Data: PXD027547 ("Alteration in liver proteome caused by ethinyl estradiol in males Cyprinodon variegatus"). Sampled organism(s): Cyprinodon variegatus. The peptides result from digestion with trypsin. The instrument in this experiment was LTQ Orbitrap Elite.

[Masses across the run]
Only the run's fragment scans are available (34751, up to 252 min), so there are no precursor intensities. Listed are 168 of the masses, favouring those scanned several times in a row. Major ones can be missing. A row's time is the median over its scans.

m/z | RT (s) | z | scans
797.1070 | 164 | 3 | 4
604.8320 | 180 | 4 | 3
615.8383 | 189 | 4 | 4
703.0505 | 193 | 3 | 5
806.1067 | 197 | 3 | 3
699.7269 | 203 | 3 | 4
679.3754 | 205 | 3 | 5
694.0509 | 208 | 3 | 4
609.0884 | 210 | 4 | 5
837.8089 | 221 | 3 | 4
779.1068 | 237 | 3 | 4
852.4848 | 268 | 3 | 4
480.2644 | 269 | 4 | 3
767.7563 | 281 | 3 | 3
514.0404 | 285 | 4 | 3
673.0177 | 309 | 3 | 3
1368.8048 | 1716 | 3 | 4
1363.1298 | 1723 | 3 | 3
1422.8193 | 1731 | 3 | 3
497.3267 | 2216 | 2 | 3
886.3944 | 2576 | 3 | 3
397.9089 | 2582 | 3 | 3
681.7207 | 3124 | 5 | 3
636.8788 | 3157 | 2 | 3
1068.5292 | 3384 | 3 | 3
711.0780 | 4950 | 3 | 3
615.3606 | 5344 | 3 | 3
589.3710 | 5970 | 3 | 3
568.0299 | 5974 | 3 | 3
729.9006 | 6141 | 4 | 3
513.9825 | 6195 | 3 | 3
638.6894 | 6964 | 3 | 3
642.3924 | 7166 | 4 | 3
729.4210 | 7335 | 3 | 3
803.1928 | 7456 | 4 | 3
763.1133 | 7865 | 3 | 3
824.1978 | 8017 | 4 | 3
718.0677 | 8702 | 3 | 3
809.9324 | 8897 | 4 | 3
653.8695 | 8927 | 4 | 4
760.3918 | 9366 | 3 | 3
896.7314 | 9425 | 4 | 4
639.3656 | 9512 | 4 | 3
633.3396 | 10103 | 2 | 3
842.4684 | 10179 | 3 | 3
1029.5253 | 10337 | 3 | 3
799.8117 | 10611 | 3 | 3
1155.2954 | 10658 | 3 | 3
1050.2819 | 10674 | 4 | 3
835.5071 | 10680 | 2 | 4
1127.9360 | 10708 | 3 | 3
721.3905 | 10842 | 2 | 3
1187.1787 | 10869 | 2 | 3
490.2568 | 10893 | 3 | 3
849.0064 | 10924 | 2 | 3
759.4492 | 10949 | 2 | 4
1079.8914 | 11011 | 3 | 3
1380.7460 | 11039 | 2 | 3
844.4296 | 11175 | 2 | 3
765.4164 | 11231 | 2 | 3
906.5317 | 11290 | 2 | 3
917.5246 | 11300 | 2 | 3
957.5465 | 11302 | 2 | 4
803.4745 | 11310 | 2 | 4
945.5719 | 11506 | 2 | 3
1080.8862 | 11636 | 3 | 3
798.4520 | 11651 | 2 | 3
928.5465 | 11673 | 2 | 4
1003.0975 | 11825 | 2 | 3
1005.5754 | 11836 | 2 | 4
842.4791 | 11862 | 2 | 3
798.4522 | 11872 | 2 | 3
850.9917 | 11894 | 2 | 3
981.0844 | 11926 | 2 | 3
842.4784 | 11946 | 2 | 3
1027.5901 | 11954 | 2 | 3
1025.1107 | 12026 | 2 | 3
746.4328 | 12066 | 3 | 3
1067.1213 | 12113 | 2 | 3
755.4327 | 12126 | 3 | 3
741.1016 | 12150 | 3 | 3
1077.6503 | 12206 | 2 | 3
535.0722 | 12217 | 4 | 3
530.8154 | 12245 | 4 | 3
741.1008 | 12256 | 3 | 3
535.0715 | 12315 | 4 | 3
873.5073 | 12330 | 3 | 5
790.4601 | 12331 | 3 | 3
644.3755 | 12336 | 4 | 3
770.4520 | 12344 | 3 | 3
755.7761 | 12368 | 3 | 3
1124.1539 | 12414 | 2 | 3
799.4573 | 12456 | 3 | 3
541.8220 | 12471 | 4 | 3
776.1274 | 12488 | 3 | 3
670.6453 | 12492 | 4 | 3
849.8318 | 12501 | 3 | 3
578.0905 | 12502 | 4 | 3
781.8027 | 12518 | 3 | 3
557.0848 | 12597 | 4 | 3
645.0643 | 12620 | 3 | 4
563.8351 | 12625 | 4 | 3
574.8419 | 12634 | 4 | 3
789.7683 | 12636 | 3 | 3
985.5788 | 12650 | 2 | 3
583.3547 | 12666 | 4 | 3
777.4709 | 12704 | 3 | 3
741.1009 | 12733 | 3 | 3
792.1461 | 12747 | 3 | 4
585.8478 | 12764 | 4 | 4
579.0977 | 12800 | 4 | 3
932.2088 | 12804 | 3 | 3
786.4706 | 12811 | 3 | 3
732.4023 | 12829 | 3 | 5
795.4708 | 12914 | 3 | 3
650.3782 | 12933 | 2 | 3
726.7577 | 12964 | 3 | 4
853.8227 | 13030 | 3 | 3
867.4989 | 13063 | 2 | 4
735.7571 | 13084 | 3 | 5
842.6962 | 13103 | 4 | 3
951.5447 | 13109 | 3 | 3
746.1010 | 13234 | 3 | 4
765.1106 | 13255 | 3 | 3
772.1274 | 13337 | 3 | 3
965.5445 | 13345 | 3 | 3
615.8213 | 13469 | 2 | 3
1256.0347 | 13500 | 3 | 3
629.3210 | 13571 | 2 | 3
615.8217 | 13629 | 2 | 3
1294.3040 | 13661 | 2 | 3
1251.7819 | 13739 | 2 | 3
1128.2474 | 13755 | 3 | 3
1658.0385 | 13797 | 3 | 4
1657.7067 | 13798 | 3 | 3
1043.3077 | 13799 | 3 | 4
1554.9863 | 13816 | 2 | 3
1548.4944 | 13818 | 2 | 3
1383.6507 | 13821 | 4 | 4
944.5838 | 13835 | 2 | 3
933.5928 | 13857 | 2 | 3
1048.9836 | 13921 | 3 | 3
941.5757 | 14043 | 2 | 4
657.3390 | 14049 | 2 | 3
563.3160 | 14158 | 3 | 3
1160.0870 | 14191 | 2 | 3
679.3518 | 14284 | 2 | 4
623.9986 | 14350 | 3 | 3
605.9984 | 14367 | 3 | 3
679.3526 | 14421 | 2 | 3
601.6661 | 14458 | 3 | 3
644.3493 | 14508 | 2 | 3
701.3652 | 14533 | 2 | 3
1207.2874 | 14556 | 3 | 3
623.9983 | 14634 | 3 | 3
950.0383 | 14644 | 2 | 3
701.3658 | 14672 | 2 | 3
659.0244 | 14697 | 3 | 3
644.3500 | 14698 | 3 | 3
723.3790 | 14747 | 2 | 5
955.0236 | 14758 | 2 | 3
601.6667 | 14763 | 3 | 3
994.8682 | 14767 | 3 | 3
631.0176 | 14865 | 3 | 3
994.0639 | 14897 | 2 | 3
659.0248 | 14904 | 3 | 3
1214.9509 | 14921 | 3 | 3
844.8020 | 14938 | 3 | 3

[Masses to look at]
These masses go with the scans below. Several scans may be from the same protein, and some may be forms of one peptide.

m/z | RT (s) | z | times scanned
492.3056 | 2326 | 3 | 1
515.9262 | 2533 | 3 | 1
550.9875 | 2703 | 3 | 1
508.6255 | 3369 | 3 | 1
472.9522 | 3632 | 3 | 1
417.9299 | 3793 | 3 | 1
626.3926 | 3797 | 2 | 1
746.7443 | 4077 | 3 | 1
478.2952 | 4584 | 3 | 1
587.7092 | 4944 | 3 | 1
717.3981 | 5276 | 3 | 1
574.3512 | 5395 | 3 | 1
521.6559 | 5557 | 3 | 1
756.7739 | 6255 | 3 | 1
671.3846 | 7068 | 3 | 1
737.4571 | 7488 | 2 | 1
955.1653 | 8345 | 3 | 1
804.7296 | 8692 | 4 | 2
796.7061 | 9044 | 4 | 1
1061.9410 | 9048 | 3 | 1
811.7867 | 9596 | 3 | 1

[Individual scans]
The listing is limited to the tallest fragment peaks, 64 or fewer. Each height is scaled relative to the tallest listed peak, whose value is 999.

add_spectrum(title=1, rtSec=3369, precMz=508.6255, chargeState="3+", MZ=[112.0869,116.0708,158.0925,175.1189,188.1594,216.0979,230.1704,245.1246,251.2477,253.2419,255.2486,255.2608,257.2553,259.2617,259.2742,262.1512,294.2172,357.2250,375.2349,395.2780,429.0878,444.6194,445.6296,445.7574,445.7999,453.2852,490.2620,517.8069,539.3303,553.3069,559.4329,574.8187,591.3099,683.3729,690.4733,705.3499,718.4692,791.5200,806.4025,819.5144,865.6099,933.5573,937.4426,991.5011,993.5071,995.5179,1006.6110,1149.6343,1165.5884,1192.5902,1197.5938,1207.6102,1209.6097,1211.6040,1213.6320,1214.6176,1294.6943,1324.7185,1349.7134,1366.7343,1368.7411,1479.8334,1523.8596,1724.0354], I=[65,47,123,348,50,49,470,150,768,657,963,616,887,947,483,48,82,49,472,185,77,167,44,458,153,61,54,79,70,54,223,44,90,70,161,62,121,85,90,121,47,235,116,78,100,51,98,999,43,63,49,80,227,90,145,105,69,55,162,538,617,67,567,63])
Peaks accounted for:
m/z 112.09: imm. R-NH3
m/z 158.09: y1-NH3
m/z 175.12: y1
m/z 230.17: cleaved tag
m/z 245.12: y2-NH3
m/z 262.15: y2
m/z 294.22: b1^2
m/z 357.23: y3-H2O
m/z 375.23: y3
m/z 490.26: y4
m/z 517.81: b5^2
m/z 559.43: a1
m/z 591.31: y5
m/z 690.47: a2
m/z 705.35: y6
m/z 718.47: b2
m/z 791.52: a3
m/z 806.40: y7
m/z 819.51: b3
m/z 933.56: b4
m/z 937.44: y8
m/z 1149.63: b6
m/z 1523.86: p
Call: (tmt)-K(tmt)MTNTDLSR
Probability correct: 0.99
From: Ribosomal protein L4 (A0A3Q2DTL6)

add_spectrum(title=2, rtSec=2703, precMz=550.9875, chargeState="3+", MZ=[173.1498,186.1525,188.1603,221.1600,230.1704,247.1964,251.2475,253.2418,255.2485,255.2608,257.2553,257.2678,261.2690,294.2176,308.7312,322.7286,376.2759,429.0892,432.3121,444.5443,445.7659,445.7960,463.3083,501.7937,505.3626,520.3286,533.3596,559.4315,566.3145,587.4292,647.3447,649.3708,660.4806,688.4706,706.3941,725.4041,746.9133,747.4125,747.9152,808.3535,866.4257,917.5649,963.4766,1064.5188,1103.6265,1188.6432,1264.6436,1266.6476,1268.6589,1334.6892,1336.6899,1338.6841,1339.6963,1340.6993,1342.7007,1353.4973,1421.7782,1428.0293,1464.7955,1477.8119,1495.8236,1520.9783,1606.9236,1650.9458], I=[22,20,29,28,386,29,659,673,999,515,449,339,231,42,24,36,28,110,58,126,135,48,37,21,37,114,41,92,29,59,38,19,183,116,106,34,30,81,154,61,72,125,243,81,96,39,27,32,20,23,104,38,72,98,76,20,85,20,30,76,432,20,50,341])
Peaks accounted for:
m/z 230.17: cleaved tag
m/z 294.22: b1^2
m/z 376.28: y1
m/z 463.31: y2
m/z 501.79: b5^2
m/z 520.33: y3
m/z 559.43: a1
m/z 566.31: b6^2
m/z 587.43: b1
m/z 649.37: y4
m/z 660.48: a2
m/z 688.47: b2
m/z 706.39: y5
m/z 866.43: y6
m/z 963.48: y7
m/z 1064.52: y8
m/z 1188.64: b7
m/z 1650.95: p
Call: (tmt)-K(tmt)TPC(cam)GEGSK(tmt)
Probability correct: 0.99
From: Small ribosomal subunit protein uS10 (RPS20, A0A3Q2GPC0)

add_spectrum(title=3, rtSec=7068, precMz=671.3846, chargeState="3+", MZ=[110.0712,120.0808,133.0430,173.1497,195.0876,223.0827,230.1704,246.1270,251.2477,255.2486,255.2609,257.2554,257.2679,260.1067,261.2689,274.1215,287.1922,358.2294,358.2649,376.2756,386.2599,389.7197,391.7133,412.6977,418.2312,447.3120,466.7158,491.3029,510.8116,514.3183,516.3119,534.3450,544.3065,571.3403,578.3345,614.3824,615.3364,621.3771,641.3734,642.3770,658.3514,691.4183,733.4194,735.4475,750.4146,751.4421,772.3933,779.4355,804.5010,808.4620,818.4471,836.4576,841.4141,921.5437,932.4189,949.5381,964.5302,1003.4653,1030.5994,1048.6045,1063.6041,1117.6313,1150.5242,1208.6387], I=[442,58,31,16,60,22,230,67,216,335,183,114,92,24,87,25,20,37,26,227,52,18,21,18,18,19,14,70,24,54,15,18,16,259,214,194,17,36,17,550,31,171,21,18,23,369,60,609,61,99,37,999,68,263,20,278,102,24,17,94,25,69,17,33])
Peaks accounted for:
m/z 110.07: imm. H
m/z 133.04: imm. C(cam)
m/z 195.09: int. HG
m/z 230.17: cleaved tag
m/z 246.13: int. C(cam)L-CO
m/z 260.11: int. VC(cam)
m/z 274.12: int. C(cam)L
m/z 287.19: b1
m/z 358.26: a2
m/z 376.28: y1
m/z 386.26: b2
m/z 491.30: y2
m/z 514.32: b3
m/z 571.34: b4
m/z 578.33: y3
m/z 614.38: a5
m/z 642.38: b5
m/z 691.42: y4
m/z 751.44: a6
m/z 779.44: b6
m/z 804.50: y5
m/z 808.46: a7
m/z 818.45: b7-H2O
m/z 836.46: b7
m/z 921.54: a8
m/z 949.54: b8
m/z 964.53: y6
m/z 1030.60: b9-H2O
m/z 1048.60: b9
m/z 1063.60: y7
m/z 1208.64: b10
Call: (tmt)-GVQGAHGLVC(cam)LLSDK(tmt)
Probability correct: 0.99
From: Glyoxylate reductase/hydroxypyruvate reductase (A0A3Q2E2E1)

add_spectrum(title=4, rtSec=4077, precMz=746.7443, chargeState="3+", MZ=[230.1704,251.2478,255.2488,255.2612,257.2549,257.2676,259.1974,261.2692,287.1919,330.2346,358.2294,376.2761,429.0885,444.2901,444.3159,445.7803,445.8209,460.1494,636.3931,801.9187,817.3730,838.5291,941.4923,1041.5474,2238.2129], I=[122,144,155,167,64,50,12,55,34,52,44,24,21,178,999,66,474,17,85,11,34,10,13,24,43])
Peaks accounted for:
m/z 230.17: cleaved tag
m/z 259.20: a1
m/z 287.19: b1
m/z 330.23: a2
m/z 358.23: b2
m/z 376.28: y1
m/z 636.39: y3
m/z 801.92: b12^2
m/z 817.37: b6
m/z 2238.21: p
Call: (tmt)-GAPC(cam)SDAAGTQK(tmt)PYK(tmt)
Probability correct: 0.90
From: Di-N-acetylchitobiase (A0A3Q2CB40)

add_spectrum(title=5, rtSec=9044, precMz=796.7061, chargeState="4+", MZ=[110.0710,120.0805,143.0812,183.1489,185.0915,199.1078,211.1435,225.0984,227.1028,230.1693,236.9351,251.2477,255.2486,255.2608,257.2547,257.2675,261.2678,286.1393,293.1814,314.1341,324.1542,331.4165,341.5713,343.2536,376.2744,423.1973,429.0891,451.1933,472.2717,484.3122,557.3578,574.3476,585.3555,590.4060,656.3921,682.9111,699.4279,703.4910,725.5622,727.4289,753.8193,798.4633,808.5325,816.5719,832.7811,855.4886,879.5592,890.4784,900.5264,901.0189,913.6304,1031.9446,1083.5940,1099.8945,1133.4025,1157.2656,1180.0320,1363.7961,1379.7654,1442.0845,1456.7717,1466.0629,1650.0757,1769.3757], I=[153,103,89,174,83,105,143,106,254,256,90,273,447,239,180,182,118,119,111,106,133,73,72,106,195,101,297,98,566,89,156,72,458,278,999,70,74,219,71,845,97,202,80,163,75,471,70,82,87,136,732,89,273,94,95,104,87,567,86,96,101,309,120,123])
Peaks accounted for:
m/z 110.07: imm. H
m/z 143.08: int. AA
m/z 183.15: int. PL-CO
m/z 199.11: int. TP
m/z 211.14: int. PL
m/z 227.10: int. PE
m/z 230.17: cleaved tag
m/z 286.14: int. GLD
m/z 314.13: int. PTD
m/z 324.15: int. PEP
m/z 376.27: y1
m/z 451.19: int. PTDH
m/z 472.27: b3
m/z 557.36: a4
m/z 585.36: b4
m/z 590.41: y3
m/z 656.39: b5
m/z 703.49: y4
m/z 727.43: b6
m/z 798.46: b7
m/z 816.57: y5
m/z 855.49: b8
m/z 900.53: y14^2
m/z 913.63: y6
m/z 1083.59: b10
Call: (tmt)-GGQIAAAGLDVTTPEPLPTDHPLLTLK(tmt)
Probability correct: 0.99
From: Glyoxylate reductase/hydroxypyruvate reductase (A0A3Q2E2E1)

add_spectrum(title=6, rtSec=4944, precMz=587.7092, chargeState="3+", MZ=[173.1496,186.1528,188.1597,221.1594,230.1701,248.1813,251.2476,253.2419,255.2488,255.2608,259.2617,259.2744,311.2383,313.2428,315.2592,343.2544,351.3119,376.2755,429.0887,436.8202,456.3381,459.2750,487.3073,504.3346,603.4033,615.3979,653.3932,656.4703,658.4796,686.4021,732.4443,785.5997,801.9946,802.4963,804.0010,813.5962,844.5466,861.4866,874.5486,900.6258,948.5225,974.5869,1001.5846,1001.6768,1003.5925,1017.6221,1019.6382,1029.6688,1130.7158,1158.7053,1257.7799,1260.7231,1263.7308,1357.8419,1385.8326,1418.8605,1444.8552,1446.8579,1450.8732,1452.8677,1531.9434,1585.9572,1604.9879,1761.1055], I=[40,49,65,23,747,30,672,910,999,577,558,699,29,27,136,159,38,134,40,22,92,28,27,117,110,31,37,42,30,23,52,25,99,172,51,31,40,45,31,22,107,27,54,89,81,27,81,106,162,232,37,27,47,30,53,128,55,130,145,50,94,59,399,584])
Peaks accounted for:
m/z 230.17: cleaved tag
m/z 315.26: a1
m/z 343.25: b1
m/z 376.28: y1
m/z 456.34: b2
m/z 487.31: y2-NH3
m/z 504.33: y2
m/z 603.40: y3
m/z 653.39: y7^2
m/z 732.44: y4
m/z 785.60: a3
m/z 813.60: b3
m/z 861.49: y5
m/z 900.63: b4
m/z 948.52: y6
m/z 1001.68: a5
m/z 1029.67: b5
m/z 1130.72: a6
m/z 1158.71: b6
m/z 1257.78: b7
m/z 1357.84: a8
m/z 1385.83: b8
m/z 1418.86: y8
m/z 1761.11: p
Call: (tmt)-ILK(tmt)SEEVQK(tmt)
Probability correct: 0.99
From: Ribosomal protein L4 (A0A3Q2DTL6)

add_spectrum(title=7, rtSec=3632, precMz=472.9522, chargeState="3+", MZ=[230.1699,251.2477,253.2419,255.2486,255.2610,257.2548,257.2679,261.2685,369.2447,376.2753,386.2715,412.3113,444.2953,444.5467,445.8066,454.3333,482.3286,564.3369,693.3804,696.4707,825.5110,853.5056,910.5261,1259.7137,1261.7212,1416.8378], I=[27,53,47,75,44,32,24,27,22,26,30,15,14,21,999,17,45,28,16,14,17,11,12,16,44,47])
Peaks accounted for:
m/z 230.17: cleaved tag
m/z 376.28: y1
m/z 386.27: b1
m/z 482.33: b2-NH3
m/z 564.34: y3
m/z 693.38: y4
m/z 825.51: a5
m/z 853.51: b5
m/z 910.53: b6
m/z 1416.84: p
Call: (tmt)-RIPQEGMK(tmt)
Probability correct: 0.90
From: Glyoxylate reductase/hydroxypyruvate reductase (A0A3Q2E2E1)

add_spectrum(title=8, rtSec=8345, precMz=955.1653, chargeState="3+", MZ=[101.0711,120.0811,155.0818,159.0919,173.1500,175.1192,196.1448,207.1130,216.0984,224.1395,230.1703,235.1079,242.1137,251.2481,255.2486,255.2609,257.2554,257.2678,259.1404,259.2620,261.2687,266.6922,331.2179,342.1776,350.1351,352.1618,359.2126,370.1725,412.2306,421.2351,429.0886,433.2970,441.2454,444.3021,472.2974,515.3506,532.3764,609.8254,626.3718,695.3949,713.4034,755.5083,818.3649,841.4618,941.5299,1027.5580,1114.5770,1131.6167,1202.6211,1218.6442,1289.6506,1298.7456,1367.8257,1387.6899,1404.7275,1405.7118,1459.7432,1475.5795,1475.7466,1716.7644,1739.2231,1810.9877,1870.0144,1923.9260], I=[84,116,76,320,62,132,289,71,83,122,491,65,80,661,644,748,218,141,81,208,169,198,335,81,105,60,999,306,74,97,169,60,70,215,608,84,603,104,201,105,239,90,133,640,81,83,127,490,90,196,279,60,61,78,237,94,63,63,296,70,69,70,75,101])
Peaks accounted for:
m/z 101.07: imm. Q
m/z 120.08: imm. F
m/z 155.08: int. PG
m/z 159.09: imm. W
m/z 175.12: y1
m/z 207.11: int. SF-CO
m/z 216.10: int. SQ
m/z 230.17: cleaved tag
m/z 235.11: int. SF
m/z 242.11: int. PGS
m/z 266.69: y2^2
m/z 331.22: a1
m/z 350.14: int. SFD
m/z 359.21: b1
m/z 370.17: int. PGSQ
m/z 444.30: a2
m/z 472.30: b2
m/z 515.35: y2-NH3
m/z 532.38: y2
m/z 609.83: y8^2
m/z 626.37: b4
m/z 695.39: b5-H2O
m/z 713.40: b5
m/z 841.46: b6
m/z 1027.56: b8
m/z 1114.58: y7-NH3
m/z 1131.62: y7
m/z 1218.64: y8
m/z 1289.65: b10
m/z 1387.69: y9-NH3
m/z 1404.73: y9
m/z 1475.75: y10
Call: (tmt)-EIPGSQVSFDVAWSPNC(cam)IDK(tmt)R
Probability correct: 0.99
From: Di-N-acetylchitobiase (A0A3Q2CB40)

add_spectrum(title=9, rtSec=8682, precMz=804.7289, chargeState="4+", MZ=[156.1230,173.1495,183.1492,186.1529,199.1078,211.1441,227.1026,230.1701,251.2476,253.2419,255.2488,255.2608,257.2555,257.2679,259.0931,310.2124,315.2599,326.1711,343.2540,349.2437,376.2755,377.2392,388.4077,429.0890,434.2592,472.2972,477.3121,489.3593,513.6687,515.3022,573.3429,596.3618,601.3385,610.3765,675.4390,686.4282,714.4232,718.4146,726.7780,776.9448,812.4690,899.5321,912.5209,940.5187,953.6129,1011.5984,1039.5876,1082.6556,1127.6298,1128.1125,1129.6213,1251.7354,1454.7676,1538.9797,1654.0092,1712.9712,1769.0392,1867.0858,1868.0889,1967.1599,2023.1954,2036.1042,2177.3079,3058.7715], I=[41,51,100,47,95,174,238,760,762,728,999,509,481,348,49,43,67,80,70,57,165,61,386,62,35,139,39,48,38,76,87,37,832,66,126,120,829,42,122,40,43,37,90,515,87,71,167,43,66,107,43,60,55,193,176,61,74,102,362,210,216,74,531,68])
Peaks accounted for:
m/z 230.17: cleaved tag
m/z 310.21: int. VPL
m/z 315.26: a1
m/z 326.17: int. PEV
m/z 343.25: b1
m/z 376.28: y1
m/z 472.30: b2
m/z 477.31: y4^2
m/z 513.67: y7^3
m/z 573.34: a3
m/z 601.34: b3
m/z 686.43: a4
m/z 714.42: b4
m/z 912.52: a6
m/z 940.52: b6
m/z 953.61: y4
m/z 1039.59: b7
m/z 1082.66: y5
m/z 1251.74: y16^2
m/z 1538.98: y7
m/z 1654.01: y8
m/z 1769.04: y9
m/z 1868.09: y10
m/z 1967.16: y11
m/z 2177.31: y13
Call: (tmt)-IEEIPEVPLVVDDK(tmt)VEGYK(tmt)K(tmt)
Probability correct: 0.99
From: Ribosomal protein L4 (A0A3Q2DTL6)

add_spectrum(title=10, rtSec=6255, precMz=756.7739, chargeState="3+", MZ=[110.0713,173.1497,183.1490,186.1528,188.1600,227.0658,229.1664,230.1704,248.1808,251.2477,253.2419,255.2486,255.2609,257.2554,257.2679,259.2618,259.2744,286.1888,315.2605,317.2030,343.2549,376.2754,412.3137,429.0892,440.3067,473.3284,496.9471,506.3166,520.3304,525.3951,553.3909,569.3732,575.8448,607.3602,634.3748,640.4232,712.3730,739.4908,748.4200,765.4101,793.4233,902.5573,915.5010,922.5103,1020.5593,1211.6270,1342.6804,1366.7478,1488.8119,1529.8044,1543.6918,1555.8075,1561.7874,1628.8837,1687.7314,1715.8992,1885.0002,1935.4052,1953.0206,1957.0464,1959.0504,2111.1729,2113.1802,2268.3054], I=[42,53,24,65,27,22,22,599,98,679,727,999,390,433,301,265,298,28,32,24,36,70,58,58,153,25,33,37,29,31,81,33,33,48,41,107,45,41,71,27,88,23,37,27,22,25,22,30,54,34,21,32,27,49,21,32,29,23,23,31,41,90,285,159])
Peaks accounted for:
m/z 230.17: cleaved tag
m/z 376.28: y1
m/z 412.31: a2
m/z 440.31: b2
m/z 520.33: y3
m/z 525.40: a3
m/z 553.39: b3
m/z 575.84: y7^2
m/z 607.36: y4
m/z 640.42: b4
m/z 739.49: b5
m/z 765.41: y10^2
m/z 793.42: y6
m/z 902.56: b6
m/z 1366.75: y9
m/z 1529.80: y10
m/z 1628.88: y11
m/z 2268.31: p
Call: (tmt)-PLISVYSEK(tmt)GESSGK(tmt)
Probability correct: 0.90
From: Ribosomal protein L4 (A0A3Q2DTL6)

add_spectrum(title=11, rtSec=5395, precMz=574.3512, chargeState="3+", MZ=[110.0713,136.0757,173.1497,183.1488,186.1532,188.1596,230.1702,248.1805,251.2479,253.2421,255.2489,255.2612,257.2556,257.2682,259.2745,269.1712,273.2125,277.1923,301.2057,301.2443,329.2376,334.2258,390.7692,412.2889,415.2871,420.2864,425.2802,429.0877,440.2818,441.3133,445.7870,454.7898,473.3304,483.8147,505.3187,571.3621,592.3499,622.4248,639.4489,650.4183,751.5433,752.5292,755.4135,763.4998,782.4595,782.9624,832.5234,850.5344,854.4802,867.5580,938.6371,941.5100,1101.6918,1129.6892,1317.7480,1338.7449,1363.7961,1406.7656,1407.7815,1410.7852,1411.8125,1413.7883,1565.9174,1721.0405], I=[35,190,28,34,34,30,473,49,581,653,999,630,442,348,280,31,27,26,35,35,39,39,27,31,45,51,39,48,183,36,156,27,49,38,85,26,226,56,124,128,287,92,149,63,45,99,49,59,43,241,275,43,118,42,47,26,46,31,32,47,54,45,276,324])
Peaks accounted for:
m/z 136.08: imm. Y
m/z 230.17: cleaved tag
m/z 269.17: b3-NH3^2
m/z 273.21: a1
m/z 301.21: b1
m/z 334.23: b4^2
m/z 390.77: b5^2
m/z 425.28: b6-H2O^2
m/z 440.28: b2-NH3
m/z 483.81: b7^2
m/z 505.32: y2
m/z 592.35: y3
m/z 650.42: b4-NH3
m/z 755.41: y4
m/z 763.50: b5-NH3
m/z 850.53: b6-NH3
m/z 854.48: y5
m/z 867.56: b6
m/z 941.51: y6
m/z 1101.69: a8
m/z 1129.69: b8
m/z 1721.04: p
Call: (tmt)-ARPLISVYSEK(tmt)
Probability correct: 0.99
From: Ribosomal protein L4 (A0A3Q2DTL6)

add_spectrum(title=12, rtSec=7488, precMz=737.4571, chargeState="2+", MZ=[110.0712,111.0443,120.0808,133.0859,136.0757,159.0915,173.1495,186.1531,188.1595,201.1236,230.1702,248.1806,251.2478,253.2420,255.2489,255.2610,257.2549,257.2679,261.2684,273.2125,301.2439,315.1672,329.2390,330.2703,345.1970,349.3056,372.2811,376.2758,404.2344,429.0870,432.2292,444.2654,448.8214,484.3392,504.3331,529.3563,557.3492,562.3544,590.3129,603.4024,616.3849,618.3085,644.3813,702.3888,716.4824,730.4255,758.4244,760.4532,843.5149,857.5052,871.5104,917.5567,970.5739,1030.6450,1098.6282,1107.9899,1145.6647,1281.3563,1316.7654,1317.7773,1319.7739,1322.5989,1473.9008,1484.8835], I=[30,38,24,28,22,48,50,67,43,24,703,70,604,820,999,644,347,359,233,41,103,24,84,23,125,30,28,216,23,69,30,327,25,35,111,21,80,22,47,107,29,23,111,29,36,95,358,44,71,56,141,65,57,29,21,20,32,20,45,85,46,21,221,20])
Peaks accounted for:
m/z 230.17: cleaved tag
m/z 301.24: a1
m/z 315.17: int. LSN
m/z 329.24: b1
m/z 376.28: y1
m/z 444.27: b2
m/z 504.33: y2
m/z 529.36: a3
m/z 557.35: b3
m/z 603.40: y3
m/z 616.38: a4
m/z 644.38: b4
m/z 716.48: y4
m/z 730.43: a5
m/z 758.42: b5
m/z 843.51: a6
m/z 871.51: b6
m/z 917.56: y6
m/z 970.57: b7
m/z 1030.65: y7
m/z 1098.63: b8
m/z 1145.66: y8
m/z 1473.90: p
Call: (tmt)-VDLSNIVQK(tmt)
Probability correct: 0.99
From: Prominin 1 b (A0A3Q2CQK8)

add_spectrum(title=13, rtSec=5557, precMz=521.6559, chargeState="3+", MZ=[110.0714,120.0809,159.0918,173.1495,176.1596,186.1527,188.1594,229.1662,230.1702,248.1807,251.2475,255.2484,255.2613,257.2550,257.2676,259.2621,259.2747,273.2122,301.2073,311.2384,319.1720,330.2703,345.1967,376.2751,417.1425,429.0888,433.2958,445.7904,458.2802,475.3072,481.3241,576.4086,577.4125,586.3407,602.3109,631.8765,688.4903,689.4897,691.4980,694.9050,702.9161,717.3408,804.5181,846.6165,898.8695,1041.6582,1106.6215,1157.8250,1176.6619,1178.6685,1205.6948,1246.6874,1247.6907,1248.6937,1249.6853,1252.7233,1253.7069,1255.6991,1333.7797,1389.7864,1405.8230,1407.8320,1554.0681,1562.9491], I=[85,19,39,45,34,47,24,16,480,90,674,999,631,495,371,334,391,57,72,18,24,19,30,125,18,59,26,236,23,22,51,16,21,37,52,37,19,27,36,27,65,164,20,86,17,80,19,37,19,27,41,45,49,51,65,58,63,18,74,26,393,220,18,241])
Peaks accounted for:
m/z 159.09: imm. W
m/z 230.17: cleaved tag
m/z 273.21: a1
m/z 301.21: b1
m/z 376.28: y1
m/z 481.32: y4^2
m/z 602.31: b3
m/z 631.88: y6^2
m/z 717.34: b4
m/z 846.62: y3
m/z 1562.95: p
Call: (tmt)-AWN(deam)DIK(tmt)K(tmt)
Probability correct: 0.45
From: Ribosomal protein L4 (A0A3Q2DTL6), if the peptide is right

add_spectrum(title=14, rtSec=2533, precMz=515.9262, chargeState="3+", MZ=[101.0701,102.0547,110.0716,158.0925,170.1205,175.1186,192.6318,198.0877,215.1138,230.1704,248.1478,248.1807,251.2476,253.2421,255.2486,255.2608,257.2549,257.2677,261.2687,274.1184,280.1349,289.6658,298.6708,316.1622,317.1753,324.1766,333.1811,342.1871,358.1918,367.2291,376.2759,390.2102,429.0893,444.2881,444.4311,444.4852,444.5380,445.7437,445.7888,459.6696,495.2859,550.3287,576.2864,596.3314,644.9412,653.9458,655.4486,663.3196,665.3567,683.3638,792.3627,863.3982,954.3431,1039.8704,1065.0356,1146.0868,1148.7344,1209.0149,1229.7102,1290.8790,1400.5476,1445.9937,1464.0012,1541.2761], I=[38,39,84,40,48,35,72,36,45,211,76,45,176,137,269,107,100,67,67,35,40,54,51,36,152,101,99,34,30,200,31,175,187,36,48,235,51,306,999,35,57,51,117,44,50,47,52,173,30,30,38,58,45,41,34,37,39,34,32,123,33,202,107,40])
Peaks accounted for:
m/z 101.07: imm. Q
m/z 102.05: imm. E
m/z 110.07: imm. H
m/z 158.09: y1-NH3
m/z 175.12: y1
m/z 215.11: y2-NH3
m/z 230.17: cleaved tag
m/z 248.15: b2^2
m/z 280.13: y5-NH3^2
m/z 289.67: b3-H2O^2
m/z 298.67: b3^2
m/z 316.16: y3-NH3
m/z 333.18: b4-H2O^2
m/z 342.19: b4^2
m/z 367.23: b1
m/z 390.21: y4
m/z 495.29: b2
m/z 576.29: y5
m/z 596.33: b3
m/z 663.32: y6
m/z 665.36: b4-H2O
m/z 683.36: b4
m/z 792.36: y7
m/z 863.40: y8
Call: (tmt)-HQTSAESWGTGR
Probability correct: 0.99
From: Ribosomal protein L4 (A0A3Q2DTL6)

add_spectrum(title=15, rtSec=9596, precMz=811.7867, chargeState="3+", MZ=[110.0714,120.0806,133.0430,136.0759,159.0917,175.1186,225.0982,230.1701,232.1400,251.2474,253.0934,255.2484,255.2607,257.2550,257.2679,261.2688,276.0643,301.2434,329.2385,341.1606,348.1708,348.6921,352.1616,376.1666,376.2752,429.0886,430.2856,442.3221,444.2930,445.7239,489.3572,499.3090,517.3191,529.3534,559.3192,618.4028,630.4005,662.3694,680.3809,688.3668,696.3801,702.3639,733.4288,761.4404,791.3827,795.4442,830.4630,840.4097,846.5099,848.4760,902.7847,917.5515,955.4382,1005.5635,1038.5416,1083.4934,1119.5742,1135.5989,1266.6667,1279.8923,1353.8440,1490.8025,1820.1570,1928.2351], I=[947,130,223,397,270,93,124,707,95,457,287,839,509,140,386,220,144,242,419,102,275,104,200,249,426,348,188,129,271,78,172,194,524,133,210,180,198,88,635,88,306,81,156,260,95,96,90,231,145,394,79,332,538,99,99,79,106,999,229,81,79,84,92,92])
Peaks accounted for:
m/z 110.07: imm. H
m/z 120.08: imm. F
m/z 230.17: cleaved tag
m/z 301.24: a1
m/z 329.24: b1
m/z 376.28: y1
m/z 442.32: b2
m/z 489.36: y2
m/z 529.35: b3
m/z 618.40: y3
m/z 630.40: b4
m/z 702.36: b11^2
m/z 733.43: y4
m/z 761.44: b5
m/z 830.46: b6-H2O
m/z 846.51: y5
m/z 848.48: b6
m/z 917.55: y6
m/z 1266.67: b10
Call: (tmt)-VISTMSVGFDHLALDEIK(tmt)
Probability correct: 0.99
From: Glyoxylate reductase/hydroxypyruvate reductase (A0A3Q2E2E1)

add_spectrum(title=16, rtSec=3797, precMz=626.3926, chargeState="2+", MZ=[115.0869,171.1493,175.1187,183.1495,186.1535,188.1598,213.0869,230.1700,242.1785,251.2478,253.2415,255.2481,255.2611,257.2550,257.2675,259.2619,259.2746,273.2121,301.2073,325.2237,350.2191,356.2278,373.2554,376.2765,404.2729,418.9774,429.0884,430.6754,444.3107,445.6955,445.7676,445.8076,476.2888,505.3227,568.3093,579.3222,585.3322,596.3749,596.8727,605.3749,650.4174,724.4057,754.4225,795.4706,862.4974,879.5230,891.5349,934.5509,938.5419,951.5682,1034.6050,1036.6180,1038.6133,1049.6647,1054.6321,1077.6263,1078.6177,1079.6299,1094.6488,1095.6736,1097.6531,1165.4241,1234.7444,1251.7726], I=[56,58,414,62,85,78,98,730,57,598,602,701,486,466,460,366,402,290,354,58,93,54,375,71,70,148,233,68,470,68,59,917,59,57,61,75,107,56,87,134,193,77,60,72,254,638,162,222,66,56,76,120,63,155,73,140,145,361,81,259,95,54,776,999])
Peaks accounted for:
m/z 175.12: y1
m/z 230.17: cleaved tag
m/z 273.21: a1
m/z 301.21: b1
m/z 325.22: b4-H2O^2
m/z 356.23: y3-NH3
m/z 373.26: y3
m/z 476.29: y8^2
m/z 568.31: y5-NH3
m/z 579.32: int. PIRPD
m/z 585.33: y5
m/z 650.42: b4-NH3
m/z 724.41: y6-NH3
m/z 862.50: b6-NH3
m/z 879.52: b6
m/z 934.55: y8-NH3
m/z 951.57: y8
m/z 1251.77: p
Call: (tmt)-APIRPDVVR
Probability correct: 0.90
From: Ribosomal protein L4 (A0A3Q2DTL6)

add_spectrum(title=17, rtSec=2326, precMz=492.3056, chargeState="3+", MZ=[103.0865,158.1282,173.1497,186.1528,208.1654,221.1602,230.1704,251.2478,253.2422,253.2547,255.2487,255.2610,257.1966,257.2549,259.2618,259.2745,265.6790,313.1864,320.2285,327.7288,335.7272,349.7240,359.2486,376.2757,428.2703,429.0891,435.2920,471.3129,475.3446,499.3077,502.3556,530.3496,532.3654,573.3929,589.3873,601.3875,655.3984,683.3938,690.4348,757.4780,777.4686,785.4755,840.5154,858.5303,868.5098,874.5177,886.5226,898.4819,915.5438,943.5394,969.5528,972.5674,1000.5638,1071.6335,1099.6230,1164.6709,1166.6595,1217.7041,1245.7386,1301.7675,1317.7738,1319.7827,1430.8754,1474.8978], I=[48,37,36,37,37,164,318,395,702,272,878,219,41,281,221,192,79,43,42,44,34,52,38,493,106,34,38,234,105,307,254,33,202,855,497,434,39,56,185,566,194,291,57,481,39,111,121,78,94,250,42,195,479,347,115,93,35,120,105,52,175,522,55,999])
Peaks accounted for:
m/z 230.17: cleaved tag
m/z 265.68: b3^2
m/z 359.25: y1-NH3
m/z 376.28: y1
m/z 475.34: y2
m/z 502.36: a3
m/z 530.35: b3
m/z 573.39: a4
m/z 601.39: b4
m/z 874.52: y6
m/z 972.57: a8
m/z 1000.56: b8
m/z 1071.63: a9
m/z 1099.62: b9
m/z 1474.90: p
Call: TAK(tmt)AQAAEVK(tmt)
Probability correct: 0.25
From: Glyoxylate reductase/hydroxypyruvate reductase (A0A3Q2E2E1), if the peptide is right

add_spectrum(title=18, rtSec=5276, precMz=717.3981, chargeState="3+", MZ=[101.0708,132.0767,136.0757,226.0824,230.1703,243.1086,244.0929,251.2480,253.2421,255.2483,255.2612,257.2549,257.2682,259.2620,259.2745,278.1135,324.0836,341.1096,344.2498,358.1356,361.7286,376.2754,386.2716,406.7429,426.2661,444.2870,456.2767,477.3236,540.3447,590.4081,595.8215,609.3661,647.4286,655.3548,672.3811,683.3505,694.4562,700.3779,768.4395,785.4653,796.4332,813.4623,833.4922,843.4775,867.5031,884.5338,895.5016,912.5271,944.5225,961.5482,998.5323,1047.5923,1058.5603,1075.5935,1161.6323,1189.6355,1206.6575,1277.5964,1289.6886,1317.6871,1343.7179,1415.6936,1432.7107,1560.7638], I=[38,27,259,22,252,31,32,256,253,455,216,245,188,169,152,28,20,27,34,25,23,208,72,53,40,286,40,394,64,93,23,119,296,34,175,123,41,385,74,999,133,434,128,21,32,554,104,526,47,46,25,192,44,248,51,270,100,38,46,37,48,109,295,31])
Peaks accounted for:
m/z 101.07: imm. Q
m/z 136.08: imm. Y
m/z 230.17: cleaved tag
m/z 243.11: int. NQ
m/z 244.09: int. QD
m/z 278.11: int. YN
m/z 358.14: int. NQD
m/z 376.28: y1
m/z 386.27: b1
m/z 426.27: b2-NH3
m/z 477.32: y2
m/z 540.34: b3
m/z 590.41: y3
m/z 647.43: y4
m/z 672.38: a4
m/z 683.35: b4-NH3
m/z 700.38: b4
m/z 785.47: a5
m/z 796.43: b5-NH3
m/z 813.46: b5
m/z 833.49: y6
m/z 884.53: a6
m/z 895.50: b6-NH3
m/z 912.53: b6
m/z 944.52: y7-NH3
m/z 961.55: y7
m/z 1047.59: a7
m/z 1058.56: b7-NH3
m/z 1075.59: b7
m/z 1161.63: a8
m/z 1189.64: b8
m/z 1317.69: b9
m/z 1415.69: b10-NH3
m/z 1432.71: b10
m/z 1560.76: b12
Call: (tmt)-RGPC(cam)IVYNQDAGLTK(tmt)
Probability correct: 0.99
From: Ribosomal protein L4 (A0A3Q2DTL6)

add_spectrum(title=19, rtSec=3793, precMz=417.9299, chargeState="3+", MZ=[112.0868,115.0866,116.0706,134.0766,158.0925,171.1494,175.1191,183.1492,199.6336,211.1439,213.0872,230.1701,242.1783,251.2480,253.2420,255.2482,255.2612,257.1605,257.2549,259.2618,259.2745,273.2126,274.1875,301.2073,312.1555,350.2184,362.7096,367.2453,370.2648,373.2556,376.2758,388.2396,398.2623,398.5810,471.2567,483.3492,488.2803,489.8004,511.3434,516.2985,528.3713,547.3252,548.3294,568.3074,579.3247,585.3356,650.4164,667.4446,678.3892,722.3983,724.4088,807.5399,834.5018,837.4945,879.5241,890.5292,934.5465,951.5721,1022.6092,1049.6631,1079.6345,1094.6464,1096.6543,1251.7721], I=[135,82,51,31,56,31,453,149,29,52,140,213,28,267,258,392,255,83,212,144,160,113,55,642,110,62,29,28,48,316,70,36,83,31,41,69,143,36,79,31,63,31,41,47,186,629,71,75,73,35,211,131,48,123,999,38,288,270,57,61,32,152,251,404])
Same neutral mass as scan 16, in a different charge state and at about the same time. Recurring here: scan 16's b1, b6, y1, y3, y5 and y8.
Peaks accounted for:
m/z 112.09: imm. R-NH3
m/z 158.09: y1-NH3
m/z 175.12: y1
m/z 183.15: int. PI-CO
m/z 211.14: int. PI
m/z 213.09: int. PD
m/z 230.17: cleaved tag
m/z 257.16: y2-NH3
m/z 273.21: a1
m/z 274.19: y2
m/z 301.21: b1
m/z 312.16: int. PDV
m/z 362.71: y6-NH3^2
m/z 367.25: int. PIR
m/z 370.26: a2
m/z 373.26: y3
m/z 398.26: b2
m/z 471.26: y4-NH3
m/z 483.35: a3
m/z 488.28: y4
m/z 489.80: b7^2
m/z 511.34: b3
m/z 568.31: y5-NH3
m/z 579.32: int. PIRPD
m/z 585.34: y5
m/z 650.42: b4-NH3
m/z 667.44: b4
m/z 678.39: int. PIRPDV
m/z 724.41: y6-NH3
m/z 837.49: y7-NH3
m/z 879.52: b6
m/z 934.55: y8-NH3
m/z 951.57: y8
m/z 1251.77: p
Call: (tmt)-APIRPDVVR
Probability correct: 0.99
From: Ribosomal protein L4 (A0A3Q2DTL6)

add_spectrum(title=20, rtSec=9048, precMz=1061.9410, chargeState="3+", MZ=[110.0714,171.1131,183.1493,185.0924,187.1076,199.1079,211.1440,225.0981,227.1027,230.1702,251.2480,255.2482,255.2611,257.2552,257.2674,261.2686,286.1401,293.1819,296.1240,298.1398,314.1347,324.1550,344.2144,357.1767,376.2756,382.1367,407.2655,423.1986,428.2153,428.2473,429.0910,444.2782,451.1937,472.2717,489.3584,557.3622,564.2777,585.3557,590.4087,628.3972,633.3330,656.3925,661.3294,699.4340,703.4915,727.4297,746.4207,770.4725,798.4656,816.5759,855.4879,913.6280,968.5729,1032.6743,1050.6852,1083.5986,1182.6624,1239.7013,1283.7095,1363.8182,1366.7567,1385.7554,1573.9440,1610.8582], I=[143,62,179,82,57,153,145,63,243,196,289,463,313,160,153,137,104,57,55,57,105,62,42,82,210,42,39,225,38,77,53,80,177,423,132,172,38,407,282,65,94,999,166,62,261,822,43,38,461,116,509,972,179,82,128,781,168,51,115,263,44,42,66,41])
Same neutral mass as scan 5, at another charge and at about the same time. The peaks in common include scan 5's b7, b8, b10, y1, y3, y4, y5 and y6.
Peaks accounted for:
m/z 110.07: imm. H
m/z 171.11: int. GL
m/z 183.15: int. PL-CO
m/z 199.11: int. TP
m/z 211.14: int. PL
m/z 227.10: int. PE
m/z 230.17: cleaved tag
m/z 286.14: int. GLD
m/z 296.12: int. PTD-H2O
m/z 314.13: int. PTD
m/z 324.16: int. PEP
m/z 344.21: b2
m/z 357.18: int. AGLD
m/z 376.28: y1
m/z 444.28: a3
m/z 451.19: int. PTDH
m/z 472.27: b3
m/z 489.36: y2
m/z 557.36: a4
m/z 585.36: b4
m/z 590.41: y3
m/z 628.40: a5
m/z 656.39: b5
m/z 661.33: int. PLPTDH
m/z 699.43: a6
m/z 703.49: y4
m/z 727.43: b6
m/z 770.47: a7
m/z 798.47: b7
m/z 816.58: y5
m/z 855.49: b8
m/z 913.63: y6
m/z 968.57: b9
m/z 1032.67: y7-H2O
m/z 1050.69: y7
m/z 1083.60: b10
m/z 1182.66: b11
m/z 1283.71: b12
m/z 1363.82: y10
m/z 1366.76: b13-H2O
m/z 1573.94: y12
m/z 1610.86: b15
Call: (tmt)-GGQIAAAGLDVTTPEPLPTDHPLLTLK(tmt)
Probability correct: 0.99
From: Glyoxylate reductase/hydroxypyruvate reductase (A0A3Q2E2E1)

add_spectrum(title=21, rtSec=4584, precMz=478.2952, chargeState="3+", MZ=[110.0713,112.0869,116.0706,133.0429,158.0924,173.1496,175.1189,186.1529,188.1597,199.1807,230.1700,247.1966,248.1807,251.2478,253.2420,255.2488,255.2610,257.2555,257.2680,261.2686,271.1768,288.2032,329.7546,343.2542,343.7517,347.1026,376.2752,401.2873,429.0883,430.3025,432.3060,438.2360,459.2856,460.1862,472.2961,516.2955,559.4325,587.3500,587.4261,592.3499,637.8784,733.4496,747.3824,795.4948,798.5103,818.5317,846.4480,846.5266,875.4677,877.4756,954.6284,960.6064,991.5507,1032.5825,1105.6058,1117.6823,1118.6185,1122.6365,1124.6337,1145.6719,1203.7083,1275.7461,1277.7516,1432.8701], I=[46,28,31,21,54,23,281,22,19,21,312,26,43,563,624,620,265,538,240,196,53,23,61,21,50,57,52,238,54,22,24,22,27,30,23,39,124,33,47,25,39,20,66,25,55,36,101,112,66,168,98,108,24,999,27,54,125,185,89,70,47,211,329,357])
Peaks accounted for:
m/z 112.09: imm. R-NH3
m/z 133.04: imm. C(cam)
m/z 158.09: y1-NH3
m/z 175.12: y1
m/z 230.17: cleaved tag
m/z 271.18: y2-NH3
m/z 288.20: y2
m/z 343.75: b2^2
m/z 347.10: int. C(cam)AD
m/z 401.29: y3
m/z 459.29: b4^2
m/z 460.19: int. C(cam)ADL
m/z 472.30: p-H2O^3
m/z 559.43: a1
m/z 587.35: y5
m/z 587.43: b1
m/z 747.38: y6
m/z 818.53: a3
m/z 846.45: y7
m/z 846.53: b3
m/z 1032.58: b5
m/z 1117.68: a6
m/z 1145.67: b6
m/z 1432.87: p
Call: (tmt)-K(tmt)VC(cam)ADLIR
Probability correct: 0.99
From: Small ribosomal subunit protein uS10 (RPS20, A0A3Q2GPC0)

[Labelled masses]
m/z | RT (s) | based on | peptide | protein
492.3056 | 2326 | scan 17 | TAK(tmt)AQAAEVK(tmt) (only a guess) | Glyoxylate reductase/hydroxypyruvate reductase (A0A3Q2E2E1), if the peptide is right
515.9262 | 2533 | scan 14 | (tmt)-HQTSAESWGTGR | Ribosomal protein L4 (A0A3Q2DTL6)
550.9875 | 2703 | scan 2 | (tmt)-K(tmt)TPC(cam)GEGSK(tmt) | RPS20
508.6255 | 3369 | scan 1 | (tmt)-K(tmt)MTNTDLSR | Ribosomal protein L4 (A0A3Q2DTL6)
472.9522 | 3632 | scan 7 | (tmt)-RIPQEGMK(tmt) | Glyoxylate reductase/hydroxypyruvate reductase (A0A3Q2E2E1)
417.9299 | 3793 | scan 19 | (tmt)-APIRPDVVR | Ribosomal protein L4 (A0A3Q2DTL6)
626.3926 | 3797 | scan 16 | (tmt)-APIRPDVVR | Ribosomal protein L4 (A0A3Q2DTL6)
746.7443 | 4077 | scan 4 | (tmt)-GAPC(cam)SDAAGTQK(tmt)PYK(tmt) | Di-N-acetylchitobiase (A0A3Q2CB40)
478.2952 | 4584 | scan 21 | (tmt)-K(tmt)VC(cam)ADLIR | RPS20
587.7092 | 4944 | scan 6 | (tmt)-ILK(tmt)SEEVQK(tmt) | Ribosomal protein L4 (A0A3Q2DTL6)
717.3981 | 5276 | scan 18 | (tmt)-RGPC(cam)IVYNQDAGLTK(tmt) | Ribosomal protein L4 (A0A3Q2DTL6)
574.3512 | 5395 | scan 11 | (tmt)-ARPLISVYSEK(tmt) | Ribosomal protein L4 (A0A3Q2DTL6)
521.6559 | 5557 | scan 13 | (tmt)-AWN(deam)DIK(tmt)K(tmt) (only a guess) | Ribosomal protein L4 (A0A3Q2DTL6), if the peptide is right
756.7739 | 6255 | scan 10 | (tmt)-PLISVYSEK(tmt)GESSGK(tmt) | Ribosomal protein L4 (A0A3Q2DTL6)
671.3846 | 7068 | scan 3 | (tmt)-GVQGAHGLVC(cam)LLSDK(tmt) | Glyoxylate reductase/hydroxypyruvate reductase (A0A3Q2E2E1)
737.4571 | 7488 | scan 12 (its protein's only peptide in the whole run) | (tmt)-VDLSNIVQK(tmt) | Prominin 1 b (A0A3Q2CQK8) (rests on one peptide)
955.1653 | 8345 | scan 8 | (tmt)-EIPGSQVSFDVAWSPNC(cam)IDK(tmt)R | Di-N-acetylchitobiase (A0A3Q2CB40)
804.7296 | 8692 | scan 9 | (tmt)-IEEIPEVPLVVDDK(tmt)VEGYK(tmt)K(tmt) | Ribosomal protein L4 (A0A3Q2DTL6)
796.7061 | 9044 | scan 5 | (tmt)-GGQIAAAGLDVTTPEPLPTDHPLLTLK(tmt) | Glyoxylate reductase/hydroxypyruvate reductase (A0A3Q2E2E1)
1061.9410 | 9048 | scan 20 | (tmt)-GGQIAAAGLDVTTPEPLPTDHPLLTLK(tmt) | Glyoxylate reductase/hydroxypyruvate reductase (A0A3Q2E2E1)
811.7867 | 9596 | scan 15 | (tmt)-VISTMSVGFDHLALDEIK(tmt) | Glyoxylate reductase/hydroxypyruvate reductase (A0A3Q2E2E1)

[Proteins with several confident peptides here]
- Scans 1, 6, 9, 10, 11, 14, 16, 18 and 19: 8 peptides of Ribosomal protein L4 (A0A3Q2DTL6). These scans cover residues 4-20, 30-38, 60-71, 144-163, 205-219 and 283-300 of its 368 residues. Scan 13 may belong here too.
- Scans 2 and 21: 2 peptides of Small ribosomal subunit protein uS10 (RPS20, A0A3Q2GPC0). These scans cover residues 34-41 and 67-75 of its 119 residues.
- Scans 3, 5, 7, 15 and 20: 4 peptides of Glyoxylate reductase/hydroxypyruvate reductase (A0A3Q2E2E1). These scans cover residues 15-22, 50-64, 79-96 and 261-287 of its 329 residues. Scan 17 may belong here too.
- Scans 4 and 8: 2 peptides of Di-N-acetylchitobiase (A0A3Q2CB40). These scans cover residues 155-175 and 263-277 of its 370 residues.